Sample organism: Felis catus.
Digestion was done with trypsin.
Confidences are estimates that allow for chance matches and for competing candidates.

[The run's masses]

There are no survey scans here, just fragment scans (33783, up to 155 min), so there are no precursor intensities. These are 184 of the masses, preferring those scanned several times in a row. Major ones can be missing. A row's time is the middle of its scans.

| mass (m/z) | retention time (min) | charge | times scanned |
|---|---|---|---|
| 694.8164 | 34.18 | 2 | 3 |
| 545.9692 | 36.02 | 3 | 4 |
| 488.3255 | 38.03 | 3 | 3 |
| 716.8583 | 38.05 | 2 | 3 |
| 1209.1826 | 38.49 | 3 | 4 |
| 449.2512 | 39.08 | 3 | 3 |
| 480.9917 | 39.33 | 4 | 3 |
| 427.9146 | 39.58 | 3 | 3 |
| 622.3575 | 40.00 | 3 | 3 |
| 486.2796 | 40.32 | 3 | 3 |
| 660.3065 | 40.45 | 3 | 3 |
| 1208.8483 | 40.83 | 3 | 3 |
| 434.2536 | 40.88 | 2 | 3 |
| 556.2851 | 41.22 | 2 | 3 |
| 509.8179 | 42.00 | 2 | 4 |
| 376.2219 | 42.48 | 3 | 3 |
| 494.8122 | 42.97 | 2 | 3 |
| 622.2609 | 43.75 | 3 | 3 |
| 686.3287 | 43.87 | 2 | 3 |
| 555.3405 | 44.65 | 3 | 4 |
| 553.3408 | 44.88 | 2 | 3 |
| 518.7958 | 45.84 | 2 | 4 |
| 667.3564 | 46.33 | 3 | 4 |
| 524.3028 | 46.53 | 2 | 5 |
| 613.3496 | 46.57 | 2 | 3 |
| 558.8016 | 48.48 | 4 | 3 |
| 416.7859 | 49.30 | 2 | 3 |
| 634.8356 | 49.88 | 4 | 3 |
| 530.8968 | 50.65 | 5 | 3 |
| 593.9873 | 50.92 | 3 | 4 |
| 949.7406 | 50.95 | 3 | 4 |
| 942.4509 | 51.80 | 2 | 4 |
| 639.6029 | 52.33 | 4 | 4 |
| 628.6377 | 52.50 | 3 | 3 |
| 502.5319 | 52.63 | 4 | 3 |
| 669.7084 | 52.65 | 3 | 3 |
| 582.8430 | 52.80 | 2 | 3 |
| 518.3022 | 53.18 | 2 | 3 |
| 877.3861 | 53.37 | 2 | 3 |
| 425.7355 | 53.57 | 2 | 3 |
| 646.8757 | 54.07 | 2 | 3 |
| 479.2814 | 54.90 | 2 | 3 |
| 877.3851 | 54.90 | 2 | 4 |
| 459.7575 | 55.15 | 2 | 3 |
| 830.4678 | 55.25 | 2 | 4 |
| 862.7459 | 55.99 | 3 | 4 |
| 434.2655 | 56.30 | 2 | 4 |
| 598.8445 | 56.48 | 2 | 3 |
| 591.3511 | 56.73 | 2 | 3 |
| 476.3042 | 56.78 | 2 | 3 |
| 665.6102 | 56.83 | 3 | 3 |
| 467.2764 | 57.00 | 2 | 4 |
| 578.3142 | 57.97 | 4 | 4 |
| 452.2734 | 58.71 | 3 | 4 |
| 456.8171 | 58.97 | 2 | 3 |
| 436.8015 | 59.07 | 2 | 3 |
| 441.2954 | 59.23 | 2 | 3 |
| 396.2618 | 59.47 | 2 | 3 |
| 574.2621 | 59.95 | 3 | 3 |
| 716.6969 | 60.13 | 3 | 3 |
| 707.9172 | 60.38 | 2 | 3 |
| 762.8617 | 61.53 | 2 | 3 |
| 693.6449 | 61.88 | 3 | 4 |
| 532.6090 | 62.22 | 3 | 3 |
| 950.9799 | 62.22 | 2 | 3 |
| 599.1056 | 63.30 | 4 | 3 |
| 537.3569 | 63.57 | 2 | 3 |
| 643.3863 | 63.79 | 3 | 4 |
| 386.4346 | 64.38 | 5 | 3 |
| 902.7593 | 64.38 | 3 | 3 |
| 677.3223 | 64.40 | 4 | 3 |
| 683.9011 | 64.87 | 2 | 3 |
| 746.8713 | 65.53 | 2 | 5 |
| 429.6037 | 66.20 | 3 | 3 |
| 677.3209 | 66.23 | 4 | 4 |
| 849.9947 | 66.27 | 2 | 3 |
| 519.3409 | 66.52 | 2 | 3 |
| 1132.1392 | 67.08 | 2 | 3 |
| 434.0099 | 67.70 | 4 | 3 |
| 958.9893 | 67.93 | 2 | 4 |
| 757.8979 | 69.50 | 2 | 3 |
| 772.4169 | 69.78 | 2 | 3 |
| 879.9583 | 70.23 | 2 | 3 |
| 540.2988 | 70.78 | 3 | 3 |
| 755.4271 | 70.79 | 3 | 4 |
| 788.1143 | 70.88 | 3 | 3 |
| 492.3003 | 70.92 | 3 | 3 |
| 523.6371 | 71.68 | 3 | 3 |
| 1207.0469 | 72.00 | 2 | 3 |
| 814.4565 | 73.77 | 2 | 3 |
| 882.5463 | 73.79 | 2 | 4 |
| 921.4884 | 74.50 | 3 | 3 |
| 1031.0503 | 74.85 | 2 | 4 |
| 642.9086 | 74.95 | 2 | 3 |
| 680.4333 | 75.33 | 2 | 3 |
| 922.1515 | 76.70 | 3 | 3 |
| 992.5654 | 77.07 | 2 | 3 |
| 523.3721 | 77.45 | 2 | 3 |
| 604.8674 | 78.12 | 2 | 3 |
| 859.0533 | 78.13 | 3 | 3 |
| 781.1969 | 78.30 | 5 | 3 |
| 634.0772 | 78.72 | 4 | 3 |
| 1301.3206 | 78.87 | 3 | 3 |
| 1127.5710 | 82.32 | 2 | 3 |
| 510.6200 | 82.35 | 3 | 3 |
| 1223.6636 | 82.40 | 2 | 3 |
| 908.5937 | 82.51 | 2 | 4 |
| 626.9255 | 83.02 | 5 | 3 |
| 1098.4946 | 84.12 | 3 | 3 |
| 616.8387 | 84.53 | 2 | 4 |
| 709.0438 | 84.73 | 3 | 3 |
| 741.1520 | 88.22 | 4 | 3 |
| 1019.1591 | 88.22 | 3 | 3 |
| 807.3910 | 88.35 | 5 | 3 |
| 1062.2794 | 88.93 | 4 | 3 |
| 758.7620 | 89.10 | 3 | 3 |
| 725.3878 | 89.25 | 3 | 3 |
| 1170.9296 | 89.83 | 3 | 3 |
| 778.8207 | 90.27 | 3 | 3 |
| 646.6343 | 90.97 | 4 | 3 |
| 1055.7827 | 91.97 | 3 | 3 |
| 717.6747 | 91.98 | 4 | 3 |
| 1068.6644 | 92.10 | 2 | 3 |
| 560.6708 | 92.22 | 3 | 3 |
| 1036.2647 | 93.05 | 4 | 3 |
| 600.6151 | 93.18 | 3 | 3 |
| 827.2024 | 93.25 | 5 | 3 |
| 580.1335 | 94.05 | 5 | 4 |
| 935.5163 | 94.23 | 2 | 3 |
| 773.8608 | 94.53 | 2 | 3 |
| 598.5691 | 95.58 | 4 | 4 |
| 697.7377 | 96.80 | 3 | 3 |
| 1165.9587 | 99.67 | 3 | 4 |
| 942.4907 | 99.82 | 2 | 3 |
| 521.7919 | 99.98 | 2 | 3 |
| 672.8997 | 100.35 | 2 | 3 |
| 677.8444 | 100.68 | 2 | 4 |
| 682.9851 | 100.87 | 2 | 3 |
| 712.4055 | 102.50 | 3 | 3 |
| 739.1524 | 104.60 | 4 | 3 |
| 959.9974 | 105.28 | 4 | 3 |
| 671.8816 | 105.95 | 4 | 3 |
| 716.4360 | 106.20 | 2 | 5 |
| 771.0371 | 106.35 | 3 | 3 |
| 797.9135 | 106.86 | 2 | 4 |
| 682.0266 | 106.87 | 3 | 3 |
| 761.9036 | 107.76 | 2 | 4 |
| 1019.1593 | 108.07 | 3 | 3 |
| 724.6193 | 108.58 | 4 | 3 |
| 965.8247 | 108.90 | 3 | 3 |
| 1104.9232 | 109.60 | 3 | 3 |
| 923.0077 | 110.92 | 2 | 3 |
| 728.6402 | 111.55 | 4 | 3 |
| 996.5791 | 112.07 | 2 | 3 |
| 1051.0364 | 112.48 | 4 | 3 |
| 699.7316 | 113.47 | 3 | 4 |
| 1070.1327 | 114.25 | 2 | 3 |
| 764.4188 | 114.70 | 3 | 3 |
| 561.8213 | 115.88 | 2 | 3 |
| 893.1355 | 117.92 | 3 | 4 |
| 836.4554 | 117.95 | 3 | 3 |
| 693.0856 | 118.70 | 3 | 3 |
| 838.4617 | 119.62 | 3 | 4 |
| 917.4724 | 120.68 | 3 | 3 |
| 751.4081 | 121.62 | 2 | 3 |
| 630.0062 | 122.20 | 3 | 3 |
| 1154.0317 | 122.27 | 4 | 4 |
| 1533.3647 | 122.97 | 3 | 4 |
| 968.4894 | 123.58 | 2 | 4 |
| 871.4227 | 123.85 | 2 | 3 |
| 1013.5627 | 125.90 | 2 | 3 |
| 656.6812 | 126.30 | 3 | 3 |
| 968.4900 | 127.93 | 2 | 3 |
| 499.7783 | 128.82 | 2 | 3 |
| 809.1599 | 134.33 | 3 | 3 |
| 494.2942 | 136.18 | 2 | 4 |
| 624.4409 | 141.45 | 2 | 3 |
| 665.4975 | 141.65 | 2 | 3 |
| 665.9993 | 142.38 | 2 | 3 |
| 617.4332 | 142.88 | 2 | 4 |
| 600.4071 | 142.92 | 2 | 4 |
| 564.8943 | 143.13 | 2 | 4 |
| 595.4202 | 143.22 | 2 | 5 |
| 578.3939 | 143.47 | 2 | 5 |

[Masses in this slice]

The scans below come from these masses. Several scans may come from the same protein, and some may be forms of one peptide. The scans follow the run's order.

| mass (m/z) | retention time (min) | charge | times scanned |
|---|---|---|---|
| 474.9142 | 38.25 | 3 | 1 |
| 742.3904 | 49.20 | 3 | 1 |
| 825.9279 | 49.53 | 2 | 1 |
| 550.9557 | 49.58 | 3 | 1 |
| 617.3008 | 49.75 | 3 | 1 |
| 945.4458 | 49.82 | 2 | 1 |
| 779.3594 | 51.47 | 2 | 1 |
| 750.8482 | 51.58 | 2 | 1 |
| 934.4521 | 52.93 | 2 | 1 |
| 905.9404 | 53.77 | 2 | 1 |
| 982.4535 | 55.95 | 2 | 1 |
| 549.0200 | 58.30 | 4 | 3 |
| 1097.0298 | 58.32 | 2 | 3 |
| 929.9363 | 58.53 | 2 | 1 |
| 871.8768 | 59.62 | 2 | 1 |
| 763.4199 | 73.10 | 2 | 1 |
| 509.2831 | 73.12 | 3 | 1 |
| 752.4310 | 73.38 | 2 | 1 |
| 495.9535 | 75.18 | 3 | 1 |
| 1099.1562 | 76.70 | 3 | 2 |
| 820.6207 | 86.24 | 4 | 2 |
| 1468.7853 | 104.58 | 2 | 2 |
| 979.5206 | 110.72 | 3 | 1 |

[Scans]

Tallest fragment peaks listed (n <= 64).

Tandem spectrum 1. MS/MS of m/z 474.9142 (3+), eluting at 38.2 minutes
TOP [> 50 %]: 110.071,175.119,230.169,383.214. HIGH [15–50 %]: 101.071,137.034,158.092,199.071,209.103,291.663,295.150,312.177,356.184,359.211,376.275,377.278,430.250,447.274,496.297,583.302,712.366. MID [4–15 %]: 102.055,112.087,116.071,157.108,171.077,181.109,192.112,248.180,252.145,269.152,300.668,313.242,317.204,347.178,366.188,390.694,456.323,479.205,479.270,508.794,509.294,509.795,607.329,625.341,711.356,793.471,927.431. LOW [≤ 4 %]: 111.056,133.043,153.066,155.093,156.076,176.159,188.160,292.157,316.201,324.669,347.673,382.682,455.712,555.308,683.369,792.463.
Suggested sequence: [TMT6plex]-EAH[Oxidation]QSEIAHR
Match probability: 0.90
Not ruled out: nothing close
Source protein: Albumin (ALB, P49064)
What each peak is:
ion	m/z
Imm-Q	101.071
Imm-E	102.055
Imm-H	110.071
Imm-R-17	112.087
y1-18	157.108
y1-17	158.092
y1	175.119
int AH-28	181.109
y3^2	192.112
int AH	209.103
intact tag	230.169
b3^2	292.157
y2-17	295.150
y2	312.177
b4-18^2	347.178
b4-17^2	347.673
b4^2	356.184
b1	359.211
y3-17	366.188
y3	383.214
b5-18^2	390.694
b2	430.250
b6-17^2	455.712
y4-17	479.270
y4	496.297
a3	555.308
b3	583.302
y5-18	607.329
y5	625.341
a4	683.369
b4	711.356
y6	712.366
b6	927.431

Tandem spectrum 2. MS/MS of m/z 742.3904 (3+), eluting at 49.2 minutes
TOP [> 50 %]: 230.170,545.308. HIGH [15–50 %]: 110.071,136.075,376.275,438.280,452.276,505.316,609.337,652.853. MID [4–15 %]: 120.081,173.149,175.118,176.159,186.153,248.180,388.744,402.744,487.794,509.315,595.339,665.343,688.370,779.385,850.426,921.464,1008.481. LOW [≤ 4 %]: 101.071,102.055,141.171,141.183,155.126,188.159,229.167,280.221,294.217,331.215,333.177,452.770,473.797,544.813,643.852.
Suggested sequence: [TMT6plex]-K[TMT6plex]GC[Carbamidomethyl]VADQSAANC[Carbamidomethyl]EK[TMT6plex]
Match probability: 0.99
Not ruled out: nothing close
Source protein: Albumin (ALB, P49064)
What each peak is:
ion	m/z
Imm-Q	101.071
Imm-E	102.055
intact tag	230.170
b1^2	294.217
y3^2	333.177
y1	376.275
b3^2	402.744
b4^2	452.276
b5^2	487.794
y2	505.316
b6^2	545.308
b7^2	609.337
b8-18^2	643.852
b8^2	652.853
y3	665.343
b9^2	688.370
y4	779.385
y5	850.426
y6	921.464

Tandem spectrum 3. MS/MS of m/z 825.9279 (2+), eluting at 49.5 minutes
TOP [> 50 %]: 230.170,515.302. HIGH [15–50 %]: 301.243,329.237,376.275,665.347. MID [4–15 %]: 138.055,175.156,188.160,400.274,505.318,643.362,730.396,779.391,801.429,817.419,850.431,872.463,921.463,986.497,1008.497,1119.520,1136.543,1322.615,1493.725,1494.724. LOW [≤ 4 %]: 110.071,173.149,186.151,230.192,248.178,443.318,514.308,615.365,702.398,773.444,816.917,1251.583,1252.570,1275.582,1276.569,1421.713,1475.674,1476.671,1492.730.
Against scan 2, this peptide measures about 574.31 Da lighter. Shared peaks include that scan's y1, y2, y3, y4, y5 and y6.
Suggested sequence: [TMT6plex]-VADQSAANC[Carbamidomethyl]EK[TMT6plex]
Match probability: 0.99
Not ruled out: nothing close
Source protein: Albumin (ALB, P49064)
What each peak is:
ion	m/z
intact tag	230.170
a1	301.243
b1	329.237
y1	376.275
b2	400.274
y2	505.318
b3	515.302
a4	615.365
b4	643.362
y3	665.347
a5	702.398
b5	730.396
y4	779.391
b6	801.429
parent-18^2	816.917
parent-17^2	817.419
y5	850.431
b7	872.463
y6	921.463
b8	986.497
y7	1008.497
y8-17	1119.520
y8	1136.543
y9	1251.583
b10	1275.582
y10	1322.615

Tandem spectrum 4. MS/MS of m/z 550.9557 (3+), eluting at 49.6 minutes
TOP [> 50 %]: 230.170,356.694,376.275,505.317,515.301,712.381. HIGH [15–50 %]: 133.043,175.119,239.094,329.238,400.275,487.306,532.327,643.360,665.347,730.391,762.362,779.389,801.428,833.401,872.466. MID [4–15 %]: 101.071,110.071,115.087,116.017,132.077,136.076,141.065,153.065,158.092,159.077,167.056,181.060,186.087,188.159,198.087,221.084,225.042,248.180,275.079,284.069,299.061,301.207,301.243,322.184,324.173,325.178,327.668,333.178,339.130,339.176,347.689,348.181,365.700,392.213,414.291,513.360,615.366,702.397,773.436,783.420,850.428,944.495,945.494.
The same neutral mass as scan 3, in a different charge state and at about the same time. Recurring here: scan 3's b5, b6, b7, y1, y2, y3, y4 and y5.
Suggested sequence: [TMT6plex]-VADQSAANC[Carbamidomethyl]EK[TMT6plex]
Match probability: 0.99
Not ruled out: nothing close
Source protein: Albumin (ALB, P49064)
What each peak is:
ion	m/z
Imm-Q	101.071
Imm-C(cam)	133.043
int SA-18	141.065
int AN-28	158.092
int SA	159.077
int AN	186.087
intact tag	230.170
int NC[Carbamidomethyl]	275.079
a1	301.243
y3-18^2	324.173
b1	329.238
y3^2	333.178
y1	376.275
b2	400.275
a3	487.306
y2	505.317
b3	515.301
a4	615.366
b4	643.360
y3	665.347
a5	702.397
b5-18	712.381
b5	730.391
y4-17	762.362
a6	773.436
y4	779.389
b6-18	783.420
b6	801.428
y5-17	833.401
y5	850.428
b7	872.466

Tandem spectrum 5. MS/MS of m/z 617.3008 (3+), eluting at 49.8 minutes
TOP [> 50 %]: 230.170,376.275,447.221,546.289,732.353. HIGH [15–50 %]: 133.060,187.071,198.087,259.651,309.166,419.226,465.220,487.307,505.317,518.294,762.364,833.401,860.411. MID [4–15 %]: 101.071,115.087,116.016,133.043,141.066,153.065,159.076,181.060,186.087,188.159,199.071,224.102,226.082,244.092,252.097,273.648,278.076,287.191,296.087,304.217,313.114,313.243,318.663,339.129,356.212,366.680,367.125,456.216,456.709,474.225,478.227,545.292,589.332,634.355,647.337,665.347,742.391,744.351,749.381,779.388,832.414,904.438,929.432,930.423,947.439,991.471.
Suggested sequence: unassigned

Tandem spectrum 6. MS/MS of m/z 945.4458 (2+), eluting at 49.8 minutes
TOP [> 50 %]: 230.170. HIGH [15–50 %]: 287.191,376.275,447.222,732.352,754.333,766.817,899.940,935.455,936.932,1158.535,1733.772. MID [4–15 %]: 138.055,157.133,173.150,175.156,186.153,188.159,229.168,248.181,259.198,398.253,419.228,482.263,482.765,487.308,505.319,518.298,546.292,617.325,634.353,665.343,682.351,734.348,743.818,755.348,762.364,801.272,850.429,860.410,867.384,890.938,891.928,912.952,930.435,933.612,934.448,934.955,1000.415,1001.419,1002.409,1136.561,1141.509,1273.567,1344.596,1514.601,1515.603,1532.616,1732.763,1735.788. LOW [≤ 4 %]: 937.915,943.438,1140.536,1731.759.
Suggested sequence: unknown

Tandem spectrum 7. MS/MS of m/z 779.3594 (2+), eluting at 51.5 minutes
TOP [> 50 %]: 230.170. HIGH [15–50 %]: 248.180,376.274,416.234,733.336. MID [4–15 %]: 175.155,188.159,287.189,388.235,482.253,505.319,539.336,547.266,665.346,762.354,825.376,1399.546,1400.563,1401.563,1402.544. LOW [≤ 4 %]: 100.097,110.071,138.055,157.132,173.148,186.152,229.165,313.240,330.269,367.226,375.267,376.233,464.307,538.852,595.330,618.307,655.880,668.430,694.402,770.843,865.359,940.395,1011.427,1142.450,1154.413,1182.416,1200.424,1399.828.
Suggested sequence: [TMT6plex]-GEMADC[Carbamidomethyl]C[Carbamidomethyl]EK[TMT6plex]
Match probability: 0.99
Not ruled out: nothing close
Source protein: Albumin (ALB, P49064)
What each peak is:
ion	m/z
intact tag	230.170
b1	287.189
y1	376.274
a2	388.235
b2	416.234
y2	505.319
b3	547.266
b4	618.307
y3	665.346
b5	733.336
parent-17^2	770.843
y4	825.376
y5	940.395
y6	1011.427

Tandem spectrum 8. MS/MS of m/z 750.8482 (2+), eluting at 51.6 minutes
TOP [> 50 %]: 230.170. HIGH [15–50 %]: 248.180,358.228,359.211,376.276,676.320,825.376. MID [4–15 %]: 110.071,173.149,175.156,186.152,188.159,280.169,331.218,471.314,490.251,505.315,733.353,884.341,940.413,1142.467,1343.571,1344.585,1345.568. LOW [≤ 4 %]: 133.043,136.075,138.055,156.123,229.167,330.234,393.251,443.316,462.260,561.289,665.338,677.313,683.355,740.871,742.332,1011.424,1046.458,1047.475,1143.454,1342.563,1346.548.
Against scan 7, the neutral mass is about 57.02 Da lighter. Recurring here: scan 7's y1, y2, y3, y4, y5 and y6. Moved by the same mass: scan 7's b2 to 359.211 (b1 here), b3 to 490.251 (b2 here), b4 to 561.289 (b3 here), b5 to 676.320 (b4 here).
Suggested sequence: [TMT6plex]-EMADC[Carbamidomethyl]C[Carbamidomethyl]EK[TMT6plex]
Match probability: 0.99
Not ruled out: nothing close
Source protein: Albumin (ALB, P49064)
What each peak is:
ion	m/z
Imm-C(cam)	133.043
intact tag	230.170
a1	331.218
b1	359.211
y1	376.276
a2	462.260
b2	490.251
y2	505.315
b3	561.289
y3	665.338
b4	676.320
parent-17^2	742.332
y4	825.376
y5	940.413
y6	1011.424
y7	1142.467

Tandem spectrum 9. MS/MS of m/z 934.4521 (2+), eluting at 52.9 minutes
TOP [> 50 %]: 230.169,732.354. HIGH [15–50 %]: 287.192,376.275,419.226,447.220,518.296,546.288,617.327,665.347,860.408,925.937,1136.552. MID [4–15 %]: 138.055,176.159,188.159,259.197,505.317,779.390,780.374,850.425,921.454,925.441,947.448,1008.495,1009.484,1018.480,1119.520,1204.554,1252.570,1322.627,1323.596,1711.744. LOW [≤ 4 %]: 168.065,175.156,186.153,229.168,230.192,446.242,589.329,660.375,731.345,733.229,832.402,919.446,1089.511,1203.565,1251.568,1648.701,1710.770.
Relative to scan 4, this peptide measures about 217.04 Da heavier. The peaks in common include that scan's y1, y2, y3, y4 and y5. Shifted by that mass: that scan's b1 to 546.288 (b3 here), b2 to 617.327 (b4 here), b3 to 732.354 (b5 here), b4 to 860.408 (b6 here), b5 to 947.448 (b7 here).
Suggested sequence: [TMT6plex]-GC[Carbamidomethyl]VADQSAANC[Carbamidomethyl]EK[TMT6plex]
Match probability: 0.99
Not ruled out: nothing close
Source protein: Albumin (ALB, P49064)
What each peak is:
ion	m/z
intact tag	230.169
a1	259.197
b1	287.192
y1	376.275
a2	419.226
b2	447.220
y2	505.317
a3	518.296
b3	546.288
a4	589.329
b4	617.327
y3	665.347
b5	732.354
y4	779.390
y5	850.425
b6	860.408
a7	919.446
y6	921.454
parent-18^2	925.441
parent-17^2	925.937
b7	947.448
y7	1008.495
b8	1018.480
b9	1089.511
y8-17	1119.520
y8	1136.552
b10	1203.565
y9	1251.568
y9 iso1	1252.570
y10	1322.627

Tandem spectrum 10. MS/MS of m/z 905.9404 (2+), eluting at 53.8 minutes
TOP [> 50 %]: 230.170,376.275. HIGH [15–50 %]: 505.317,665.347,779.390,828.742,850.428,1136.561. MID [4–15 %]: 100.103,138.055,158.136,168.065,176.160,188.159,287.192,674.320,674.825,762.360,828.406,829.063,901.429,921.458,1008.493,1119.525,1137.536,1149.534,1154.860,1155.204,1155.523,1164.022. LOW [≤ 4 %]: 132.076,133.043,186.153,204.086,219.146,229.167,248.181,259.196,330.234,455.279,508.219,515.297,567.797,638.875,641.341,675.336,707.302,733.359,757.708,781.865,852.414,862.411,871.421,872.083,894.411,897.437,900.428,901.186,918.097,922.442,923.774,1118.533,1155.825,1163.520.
Relative to scan 9, this peptide measures about 57.02 Da lighter. Shared peaks include that scan's y1, y2, y3, y4, y5, y6, y7 and y8. Moved by the same mass: scan 9's b5 to 675.336 (b4 here).
Suggested sequence: [TMT6plex]-C[Carbamidomethyl]VADQSAANC[Carbamidomethyl]EK[TMT6plex]
Match probability: 0.99
Not ruled out: nothing close
Source protein: Albumin (ALB, P49064)
What each peak is:
ion	m/z
Imm-C(cam)	133.043
intact tag	230.170
y1	376.275
y2	505.317
y3	665.347
b4	675.336
y4-17	762.360
y4	779.390
y5	850.428
parent-17^2	897.437
y6	921.458
y7	1008.493
y8-18	1118.533
y8-17	1119.525
y8	1136.561

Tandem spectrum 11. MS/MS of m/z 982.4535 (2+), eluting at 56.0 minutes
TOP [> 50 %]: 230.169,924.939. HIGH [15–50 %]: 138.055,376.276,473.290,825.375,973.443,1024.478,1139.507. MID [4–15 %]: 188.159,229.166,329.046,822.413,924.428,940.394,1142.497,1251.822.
Against scan 7, this peptide measures about 406.19 Da heavier. Recurring here: that scan's y1, y4 and y5. Moved by the same mass: that scan's b2 to 822.413 (b5 here), b4 to 1024.478 (b7 here), b5 to 1139.507 (b8 here).
Suggested sequence: DK[TMT6plex]YGEMADC[Carbamidomethyl]C[Carbamidomethyl]EK[TMT6plex]
Match probability: 0.99
Not ruled out: nothing close
Source protein: Albumin (ALB, P49064)
What each peak is:
ion	m/z
intact tag	230.169
y1	376.276
b2	473.290
b5	822.413
y4	825.375
y11^2	924.939
y5	940.394
parent-18^2	973.443
b7	1024.478
b8	1139.507
y7	1142.497

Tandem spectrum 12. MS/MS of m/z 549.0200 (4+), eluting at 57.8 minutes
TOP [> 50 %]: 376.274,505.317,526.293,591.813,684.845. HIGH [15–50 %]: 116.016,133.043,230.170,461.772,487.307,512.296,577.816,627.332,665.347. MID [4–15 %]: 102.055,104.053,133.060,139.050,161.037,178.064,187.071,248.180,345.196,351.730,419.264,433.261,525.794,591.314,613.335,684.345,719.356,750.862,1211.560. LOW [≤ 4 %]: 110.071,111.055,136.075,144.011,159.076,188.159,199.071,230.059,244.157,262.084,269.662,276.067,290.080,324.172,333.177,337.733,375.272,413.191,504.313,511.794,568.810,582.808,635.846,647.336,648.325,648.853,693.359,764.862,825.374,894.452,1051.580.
Against scan 11, this peptide measures about 229.16 Da heavier. Recurring here: that scan's y1 and y4. Shifted by that mass: that scan's b5 to 1051.580.
Suggested sequence: [TMT6plex]-DK[TMT6plex]YGEMADC[Carbamidomethyl]C[Carbamidomethyl]EK[TMT6plex]
Match probability: 0.99
Not ruled out: nothing close
Source protein: Albumin (ALB, P49064)
What each peak is:
ion	m/z
Imm-E	102.055
Imm-M	104.053
Imm-C(cam)	133.043
Imm-Y	136.075
int GE-28	159.076
int GE	187.071
intact tag	230.170
y2-18^2	244.157
int C[Carbamidomethyl]E-28	262.084
int C[Carbamidomethyl]E	290.080
y3-18^2	324.172
y3^2	333.177
b1	345.196
b2^2	351.730
y1	376.274
y4^2	413.191
b3^2	433.261
b4^2	461.772
y2-18	487.307
y2	505.317
b5^2	526.293
b6-18^2	582.808
b6^2	591.813
b7^2	627.332
y3-18	647.336
y3-17	648.325
y3	665.347
b8^2	684.845
b9^2	764.862
y4	825.374
b5	1051.580

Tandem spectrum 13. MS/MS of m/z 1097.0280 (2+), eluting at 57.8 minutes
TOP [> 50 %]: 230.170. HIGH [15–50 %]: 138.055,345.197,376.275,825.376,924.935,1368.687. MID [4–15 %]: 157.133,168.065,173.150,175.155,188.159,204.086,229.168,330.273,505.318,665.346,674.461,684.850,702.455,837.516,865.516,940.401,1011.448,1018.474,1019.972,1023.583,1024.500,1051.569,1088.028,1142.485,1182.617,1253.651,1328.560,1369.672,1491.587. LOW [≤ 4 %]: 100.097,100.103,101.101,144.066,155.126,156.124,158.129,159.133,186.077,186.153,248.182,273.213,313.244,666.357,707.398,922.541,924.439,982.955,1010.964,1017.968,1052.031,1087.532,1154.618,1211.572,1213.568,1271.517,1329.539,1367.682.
Same neutral mass as scan 12, at another charge and at about the same time. Recurring here: scan 12's b1, b5, b8^2, y1, y2, y3 and y4.
Suggested sequence: [TMT6plex]-DK[TMT6plex]YGEMADC[Carbamidomethyl]C[Carbamidomethyl]EK[TMT6plex]
Match probability: 0.99
Not ruled out: nothing close
Source protein: Albumin (ALB, P49064)
What each peak is:
ion	m/z
intact tag	230.170
b1	345.197
y1	376.275
y2	505.318
y3	665.346
a2	674.461
b8^2	684.850
b2	702.455
y4	825.376
a3	837.516
b3	865.516
b4	922.541
y11^2	924.935
y5	940.401
y6	1011.448
a5	1023.583
b5	1051.569
parent-18^2	1088.028
y7	1142.485
a6	1154.618
b6	1182.617
b7	1253.651
y8	1271.517
y9	1328.560
b8	1368.687
y10	1491.587

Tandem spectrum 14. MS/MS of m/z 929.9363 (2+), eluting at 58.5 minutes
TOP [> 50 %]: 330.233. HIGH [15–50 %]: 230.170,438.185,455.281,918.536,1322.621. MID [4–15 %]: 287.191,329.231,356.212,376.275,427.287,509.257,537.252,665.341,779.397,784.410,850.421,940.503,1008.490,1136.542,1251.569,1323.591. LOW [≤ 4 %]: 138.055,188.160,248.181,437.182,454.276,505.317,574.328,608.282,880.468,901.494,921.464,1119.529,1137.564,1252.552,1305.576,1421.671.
Compared with scan 9, this peptide measures about 9.03 Da lighter. The peaks in common include scan 9's y3, y4, y5, y6, y7, y8, y9 and y10. Shifted by that mass: scan 9's b2 to 438.185, b3 to 537.252, b4 to 608.282.
Suggested sequence: [TMT6plex]-GC[Trioxidation]VADQSAANC[Carbamidomethyl]EK[TMT6plex]
Match probability: 0.90
Not ruled out: nothing close
Source protein: Albumin (ALB, P49064)
What each peak is:
ion	m/z
intact tag	230.170
b1	287.191
y1	376.275
b2	438.185
y2	505.317
a3	509.257
b3	537.252
b4	608.282
y3	665.341
y4	779.397
y5	850.421
y6	921.464
y7	1008.490
y8-17	1119.529
y8	1136.542
y9	1251.569
y10-17	1305.576
y10	1322.621
y11	1421.671

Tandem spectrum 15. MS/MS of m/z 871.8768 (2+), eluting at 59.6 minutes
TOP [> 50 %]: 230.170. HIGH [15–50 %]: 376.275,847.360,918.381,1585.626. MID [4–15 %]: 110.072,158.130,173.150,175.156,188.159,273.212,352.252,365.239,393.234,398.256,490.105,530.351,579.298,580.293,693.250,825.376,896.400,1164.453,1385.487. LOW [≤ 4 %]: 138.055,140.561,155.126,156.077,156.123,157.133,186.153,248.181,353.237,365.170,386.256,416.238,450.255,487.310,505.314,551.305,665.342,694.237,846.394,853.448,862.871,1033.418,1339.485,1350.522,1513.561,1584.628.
Relative to scan 7, this peptide measures about 185.03 Da heavier. Recurring here: scan 7's y1, y2, y3 and y4. Moved by the same mass: scan 7's b5 to 918.381 (b6 here).
Suggested sequence: [TMT6plex]-YGEMADC[Carbamidomethyl]C[Carbamidomethyl]EK[TMT6plex] with a sodium ion in place of a proton (+21.982 Da) (unlocalised)
Match probability: 0.90
Not ruled out: nothing close
Source protein: Albumin (ALB, P49064)
What each peak is:
ion	m/z
intact tag	230.170
a1	365.239
y1	376.275
b1	393.234
b2	450.255
y2-18	487.310
y2	505.314
a3	551.305
b3	579.298
y3	665.342
y4	825.376
parent-18^2	862.871
b6	918.381
y6	1033.418
y7	1164.453
y9	1350.522

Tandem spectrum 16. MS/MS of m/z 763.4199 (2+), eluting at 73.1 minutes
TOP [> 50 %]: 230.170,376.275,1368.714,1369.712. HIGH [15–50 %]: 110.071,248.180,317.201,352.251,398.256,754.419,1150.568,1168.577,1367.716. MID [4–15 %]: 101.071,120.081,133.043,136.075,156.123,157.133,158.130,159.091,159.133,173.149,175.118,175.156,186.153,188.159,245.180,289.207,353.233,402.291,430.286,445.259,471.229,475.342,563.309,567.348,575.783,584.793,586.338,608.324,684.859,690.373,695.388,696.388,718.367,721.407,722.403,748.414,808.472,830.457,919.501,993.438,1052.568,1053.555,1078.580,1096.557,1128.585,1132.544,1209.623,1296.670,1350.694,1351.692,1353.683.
Suggested sequence: [TMT6plex]-SLHELFGDK[TMT6plex] plus a sodium ion in place of a proton (+21.982 Da), site not determined
Match probability: 0.90
Not ruled out: nothing close
Source protein: a variant or close relative of Albumin (ALB, P49064)
What each peak is:
ion	m/z
Imm-H	110.071
Imm-F	120.081
intact tag	230.170
a1	289.207
b1	317.201
y1	376.275
a2	402.291
b2	430.286
b3	567.348
b8^2	575.783
a4	690.373
y4	695.388
b4	718.367
parent-18^2	754.419
y5	808.472
y7	1096.557
b8-18	1132.544
b8	1150.568

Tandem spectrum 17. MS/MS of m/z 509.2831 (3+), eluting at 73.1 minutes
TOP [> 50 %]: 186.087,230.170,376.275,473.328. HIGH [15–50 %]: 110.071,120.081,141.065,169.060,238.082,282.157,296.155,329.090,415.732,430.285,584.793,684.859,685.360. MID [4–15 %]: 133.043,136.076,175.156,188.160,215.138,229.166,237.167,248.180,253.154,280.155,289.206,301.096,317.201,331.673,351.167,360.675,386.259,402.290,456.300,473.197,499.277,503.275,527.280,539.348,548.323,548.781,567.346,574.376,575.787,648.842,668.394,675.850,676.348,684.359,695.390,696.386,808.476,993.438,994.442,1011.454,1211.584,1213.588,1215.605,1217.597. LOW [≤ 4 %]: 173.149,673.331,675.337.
Suggested sequence: no confident match

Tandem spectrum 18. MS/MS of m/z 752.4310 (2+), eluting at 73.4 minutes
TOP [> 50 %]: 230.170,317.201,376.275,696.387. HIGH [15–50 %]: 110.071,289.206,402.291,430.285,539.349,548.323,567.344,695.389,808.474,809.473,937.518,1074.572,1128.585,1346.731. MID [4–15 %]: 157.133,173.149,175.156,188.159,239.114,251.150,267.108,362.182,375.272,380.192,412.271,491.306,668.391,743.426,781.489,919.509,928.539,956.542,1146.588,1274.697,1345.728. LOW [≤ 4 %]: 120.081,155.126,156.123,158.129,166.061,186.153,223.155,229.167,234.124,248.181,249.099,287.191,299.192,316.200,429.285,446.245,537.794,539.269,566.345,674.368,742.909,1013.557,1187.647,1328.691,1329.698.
Relative to scan 16, the neutral mass is about 21.98 Da lighter. The peaks in common include that scan's b1, b2, b3, y1, y4 and y5. Moved by the same mass: scan 16's b4 to 696.387, b8 to 1128.585, y7 to 1074.572.
Suggested sequence: [TMT6plex]-SLHELFGDK[TMT6plex]
Match probability: 0.99
Not ruled out: nothing close
Source protein: a variant or close relative of Albumin (ALB, P49064)
What each peak is:
ion	m/z
Imm-H	110.071
Imm-F	120.081
int LH-28	223.155
intact tag	230.170
int HE-28	239.114
int HE-18	249.099
int LH	251.150
int HE	267.108
a1	289.206
b1	317.201
int LHE-18	362.182
y1	376.275
int LHE	380.192
a2	402.291
b2-18	412.271
b2	430.285
y2	491.306
y7^2	537.794
a3	539.349
y3	548.323
b3	567.344
a4	668.391
y4	695.389
b4	696.387
parent-18^2	743.426
y5	808.474
b5	809.473
y6-18	919.509
a6	928.539
y6	937.518
b6	956.542
b7	1013.557
y7	1074.572
b8	1128.585

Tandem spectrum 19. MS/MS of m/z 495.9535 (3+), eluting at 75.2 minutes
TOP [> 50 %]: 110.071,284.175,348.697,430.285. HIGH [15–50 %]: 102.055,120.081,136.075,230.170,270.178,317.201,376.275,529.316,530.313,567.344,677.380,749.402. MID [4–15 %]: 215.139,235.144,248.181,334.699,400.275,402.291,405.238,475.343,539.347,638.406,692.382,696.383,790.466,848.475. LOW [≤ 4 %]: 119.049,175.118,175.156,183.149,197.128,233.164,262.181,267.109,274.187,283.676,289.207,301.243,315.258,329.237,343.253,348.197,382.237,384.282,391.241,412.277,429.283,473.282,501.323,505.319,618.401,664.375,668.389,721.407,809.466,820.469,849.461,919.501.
Against scan 18, this peptide measures about 18.01 Da lighter. Shared peaks include scan 18's b1, b2, b3, b4, b5 and y1. Shifted by that mass: that scan's y3 to 530.313, y4 to 677.380, y5 to 790.466, y6 to 919.501.
Suggested sequence: [TMT6plex]-SLHELFGD[Dehydrated]K[TMT6plex]
Match probability: 0.90
Not ruled out: nothing close
Source protein: a variant or close relative of Albumin (ALB, P49064)
What each peak is:
ion	m/z
Imm-E	102.055
Imm-H	110.071
Imm-F	120.081
intact tag	230.170
int HE	267.109
b3^2	284.175
a1	289.207
b1	317.201
b4^2	348.697
y1	376.275
a2	402.291
b5^2	405.238
b2-18	412.277
b2	430.285
y3	530.313
a3	539.347
b3	567.344
a4	668.389
y4	677.380
b4	696.383
y5	790.466
b5	809.466
y6	919.501

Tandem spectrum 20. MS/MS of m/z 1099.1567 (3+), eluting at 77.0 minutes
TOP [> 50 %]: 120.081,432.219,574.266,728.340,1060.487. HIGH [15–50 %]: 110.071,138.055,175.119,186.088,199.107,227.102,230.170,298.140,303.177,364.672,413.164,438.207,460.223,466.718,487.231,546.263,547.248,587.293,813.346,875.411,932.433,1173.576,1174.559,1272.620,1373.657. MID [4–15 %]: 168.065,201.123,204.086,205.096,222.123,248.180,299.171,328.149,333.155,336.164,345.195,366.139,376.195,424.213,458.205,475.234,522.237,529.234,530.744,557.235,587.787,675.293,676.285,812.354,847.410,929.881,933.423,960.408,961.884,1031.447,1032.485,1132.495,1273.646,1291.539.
Suggested sequence: [TMT6plex]-DDNPGFGQLVTPEADAM[Oxidation]C[Carbamidomethyl]TAFHEN[Deamidated]EQR
Match probability: 0.90
Not ruled out: [TMT6plex]-DDNPGFGQLVTP[Oxidation]EADAMC[Carbamidomethyl]TAFHEN[Deamidated]EQR (prob. 0.05)
Source protein: Albumin (ALB, P49064)
What each peak is (top candidate):
ion	m/z
Imm-H	110.071
Imm-F	120.081
y1	175.119
int GQ	186.088
int TP	199.107
int VT	201.123
int GF	205.096
int PE	227.102
intact tag	230.170
int PEA	298.140
int GQL	299.171
y2	303.177
int TPE	328.149
int FGQ	333.155
b1	345.195
int PEAD	413.164
y3	432.219
b2	460.223
int PGFGQ	487.231
y4-18	529.234
a3	546.263
y4	547.248
b3-17	557.235
b3	574.266
y5	676.285
b5	728.340
y6	813.346
a6	847.410
b6	875.411
y16-64^2	929.881
b7	932.433
y7	960.408
y16^2	961.884
y8	1031.447
b8	1060.487
y9	1132.495
b9	1173.576
b10	1272.620

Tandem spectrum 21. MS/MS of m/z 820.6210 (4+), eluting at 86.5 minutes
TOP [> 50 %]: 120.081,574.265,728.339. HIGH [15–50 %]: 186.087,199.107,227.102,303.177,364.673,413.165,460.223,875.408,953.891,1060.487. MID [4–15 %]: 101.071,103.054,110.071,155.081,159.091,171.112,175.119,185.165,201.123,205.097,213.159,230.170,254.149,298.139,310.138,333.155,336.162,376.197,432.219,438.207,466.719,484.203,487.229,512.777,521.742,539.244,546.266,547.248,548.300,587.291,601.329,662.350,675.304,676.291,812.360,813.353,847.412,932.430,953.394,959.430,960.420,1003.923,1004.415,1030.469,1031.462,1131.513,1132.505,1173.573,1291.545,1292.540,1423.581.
Compared with scan 20, this peptide measures about 15.99 Da lighter. Shared peaks include scan 20's y2, y3, y4, y5, y6, y7, y8 and y9. Moved by the same mass, divided by the ion's charge: that scan's y16^2 to 953.891.
Suggested sequence: [TMT6plex]-DDNPGFGQLVTPEADAMC[Carbamidomethyl]TAFHEN[Deamidated]EQR
Match probability: 0.80
Not ruled out: [TMT6plex]-DDNPGFGQLVTPEADAMC[Carbamidomethyl]TAFHENEQR with an M+1 precursor (prob. 0.20)
Source protein: Albumin (ALB, P49064)
What each peak is (top candidate):
ion	m/z
Imm-Q	101.071
Imm-H	110.071
Imm-F	120.081
int PG	155.081
int TP-28	171.112
y1	175.119
int LV-28	185.165
int GQ	186.087
int TP	199.107
int VT	201.123
int GF	205.097
int LV	213.159
int PE	227.102
intact tag	230.170
int PEA	298.139
y2	303.177
int FGQ	333.155
int PEAD	413.165
y3	432.219
b2	460.223
int PEADA	484.203
int PGFGQ	487.229
a3	546.266
y4	547.248
b3	574.265
y5	676.291
b5	728.339
y6	813.353
a6	847.412
b6	875.408
b7	932.430
y16^2	953.891
y7	960.420
y17^2	1004.415
y8	1031.462
b8	1060.487
y9	1132.505
b9	1173.573
y10	1292.540
y11	1423.581

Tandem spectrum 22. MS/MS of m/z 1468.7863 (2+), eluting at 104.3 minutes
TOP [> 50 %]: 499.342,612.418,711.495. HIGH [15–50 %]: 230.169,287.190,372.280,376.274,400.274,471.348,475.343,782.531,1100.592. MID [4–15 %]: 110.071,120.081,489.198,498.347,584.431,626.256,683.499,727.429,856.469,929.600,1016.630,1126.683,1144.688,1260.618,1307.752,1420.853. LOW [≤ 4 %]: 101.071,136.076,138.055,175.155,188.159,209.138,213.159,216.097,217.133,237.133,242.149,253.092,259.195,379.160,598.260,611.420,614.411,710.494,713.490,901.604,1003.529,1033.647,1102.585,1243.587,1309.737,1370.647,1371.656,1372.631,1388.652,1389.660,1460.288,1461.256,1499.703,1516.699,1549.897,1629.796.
Suggested sequence: [TMT6plex]-GLVLVAFSQYLQQC[Carbamidomethyl]PFEDHVK[TMT6plex]
Match probability: 0.99
Not ruled out: nothing close
Source protein: Albumin (ALB, P49064)
What each peak is:
ion	m/z
Imm-Q	101.071
Imm-H	110.071
Imm-F	120.081
Imm-Y	136.076
int HV-28	209.138
int LV	213.159
int SQ	216.097
intact tag	230.169
int HV	237.133
int LQ	242.149
int DH	253.092
a1	259.195
b1	287.190
a2	372.280
y1	376.274
int SQY	379.160
b2	400.274
a3	471.348
y2	475.343
int PFED	489.198
b3	499.342
int PFEDH	626.256
a5	683.499
b5	711.495
y4	727.429
b6	782.531
y5	856.469
a7	901.604
b7	929.600
y6	1003.529
b8	1016.630
y7	1100.592
b9-18	1126.683
b9	1144.688
y8-17	1243.587
y8	1260.618
b10	1307.752
y9-17	1371.656
y10-17	1499.703

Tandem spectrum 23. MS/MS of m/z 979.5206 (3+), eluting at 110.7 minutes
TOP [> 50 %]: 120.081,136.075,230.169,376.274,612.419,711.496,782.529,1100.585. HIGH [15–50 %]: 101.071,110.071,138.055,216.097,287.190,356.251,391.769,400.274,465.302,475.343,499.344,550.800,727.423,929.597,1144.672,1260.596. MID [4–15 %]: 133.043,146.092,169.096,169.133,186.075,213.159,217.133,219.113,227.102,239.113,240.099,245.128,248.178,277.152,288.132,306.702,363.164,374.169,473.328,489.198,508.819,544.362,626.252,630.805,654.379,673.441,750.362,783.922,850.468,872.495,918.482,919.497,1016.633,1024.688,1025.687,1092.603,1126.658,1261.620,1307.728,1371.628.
Same neutral mass as scan 22, in a different charge state, but 6 min later. Recurring here: scan 22's b8, b9, b10, y1, y2, y4, y7 and y8.
Suggested sequence: [TMT6plex]-GLVLVAFSQYLQQC[Carbamidomethyl]PFEDHVK[TMT6plex]
Match probability: 0.90
Not ruled out: nothing close
Source protein: Albumin (ALB, P49064)
What each peak is:
ion	m/z
Imm-Q	101.071
Imm-H	110.071
Imm-F	120.081
Imm-C(cam)	133.043
Imm-Y	136.075
int LV	213.159
int SQ	216.097
int PF-28	217.133
int AF	219.113
intact tag	230.169
int PF	245.128
int YL	277.152
b1	287.190
y3^2	306.702
int FSQ	363.164
int PFE	374.169
y1	376.274
b2	400.274
y2	475.343
int PFED	489.198
b3	499.344
y7^2	550.800
b4	612.419
int PFEDH	626.252
y8^2	630.805
b5	711.496
y4	727.423
y10-17^2	750.362
b6	782.529
b7	929.597
b8	1016.633
y7	1100.585
b9-18	1126.658
b9	1144.672
y8	1260.596
b10	1307.728
y9-17	1371.628

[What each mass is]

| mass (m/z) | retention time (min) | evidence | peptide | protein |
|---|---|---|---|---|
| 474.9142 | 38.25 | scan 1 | [TMT6plex]-EAH[Oxidation]QSEIAHR | ALB |
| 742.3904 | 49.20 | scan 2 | [TMT6plex]-K[TMT6plex]GC[Carbamidomethyl]VADQSAANC[Carbamidomethyl]EK[TMT6plex] | ALB |
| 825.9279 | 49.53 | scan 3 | [TMT6plex]-VADQSAANC[Carbamidomethyl]EK[TMT6plex] | ALB |
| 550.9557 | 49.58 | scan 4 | [TMT6plex]-VADQSAANC[Carbamidomethyl]EK[TMT6plex] | ALB |
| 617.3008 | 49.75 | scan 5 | unassigned | - |
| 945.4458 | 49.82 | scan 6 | unassigned | - |
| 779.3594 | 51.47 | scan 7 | [TMT6plex]-GEMADC[Carbamidomethyl]C[Carbamidomethyl]EK[TMT6plex] | ALB |
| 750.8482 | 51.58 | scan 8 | [TMT6plex]-EMADC[Carbamidomethyl]C[Carbamidomethyl]EK[TMT6plex] | ALB |
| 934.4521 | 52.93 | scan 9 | [TMT6plex]-GC[Carbamidomethyl]VADQSAANC[Carbamidomethyl]EK[TMT6plex] | ALB |
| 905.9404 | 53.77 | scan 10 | [TMT6plex]-C[Carbamidomethyl]VADQSAANC[Carbamidomethyl]EK[TMT6plex] | ALB |
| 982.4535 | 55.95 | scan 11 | DK[TMT6plex]YGEMADC[Carbamidomethyl]C[Carbamidomethyl]EK[TMT6plex] | ALB |
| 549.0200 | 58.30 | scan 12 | [TMT6plex]-DK[TMT6plex]YGEMADC[Carbamidomethyl]C[Carbamidomethyl]EK[TMT6plex] | ALB |
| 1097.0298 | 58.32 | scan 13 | [TMT6plex]-DK[TMT6plex]YGEMADC[Carbamidomethyl]C[Carbamidomethyl]EK[TMT6plex] | ALB |
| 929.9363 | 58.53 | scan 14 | [TMT6plex]-GC[Trioxidation]VADQSAANC[Carbamidomethyl]EK[TMT6plex] | ALB |
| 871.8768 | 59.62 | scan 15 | [TMT6plex]-YGEMADC[Carbamidomethyl]C[Carbamidomethyl]EK[TMT6plex] and a sodium ion in place of a proton (+21.982 Da), position not fixed by the fragments | ALB |
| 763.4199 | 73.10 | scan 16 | [TMT6plex]-SLHELFGDK[TMT6plex] + a sodium ion in place of a proton (+21.982 Da) (site open) | a variant or close relative of ALB |
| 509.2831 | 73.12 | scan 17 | unassigned | - |
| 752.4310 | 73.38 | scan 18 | [TMT6plex]-SLHELFGDK[TMT6plex] | a variant or close relative of ALB |
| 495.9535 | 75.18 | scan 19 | [TMT6plex]-SLHELFGD[Dehydrated]K[TMT6plex] | a variant or close relative of ALB |
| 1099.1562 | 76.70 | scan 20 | [TMT6plex]-DDNPGFGQLVTPEADAM[Oxidation]C[Carbamidomethyl]TAFHEN[Deamidated]EQR (site uncertain) | ALB |
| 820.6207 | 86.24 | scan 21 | [TMT6plex]-DDNPGFGQLVTPEADAMC[Carbamidomethyl]TAFHEN[Deamidated]EQR (uncertain) | ALB |
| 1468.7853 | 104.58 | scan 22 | [TMT6plex]-GLVLVAFSQYLQQC[Carbamidomethyl]PFEDHVK[TMT6plex] | ALB |
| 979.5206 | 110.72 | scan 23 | [TMT6plex]-GLVLVAFSQYLQQC[Carbamidomethyl]PFEDHVK[TMT6plex] | ALB |

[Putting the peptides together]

- Scans 1, 2, 3, 4, 7, 8, 9, 10, 11, 12, 13, 14, 15, 16, 18, 19, 20, 21, 22 and 23: 12 peptides of Albumin (ALB, P49064) or of its close relatives.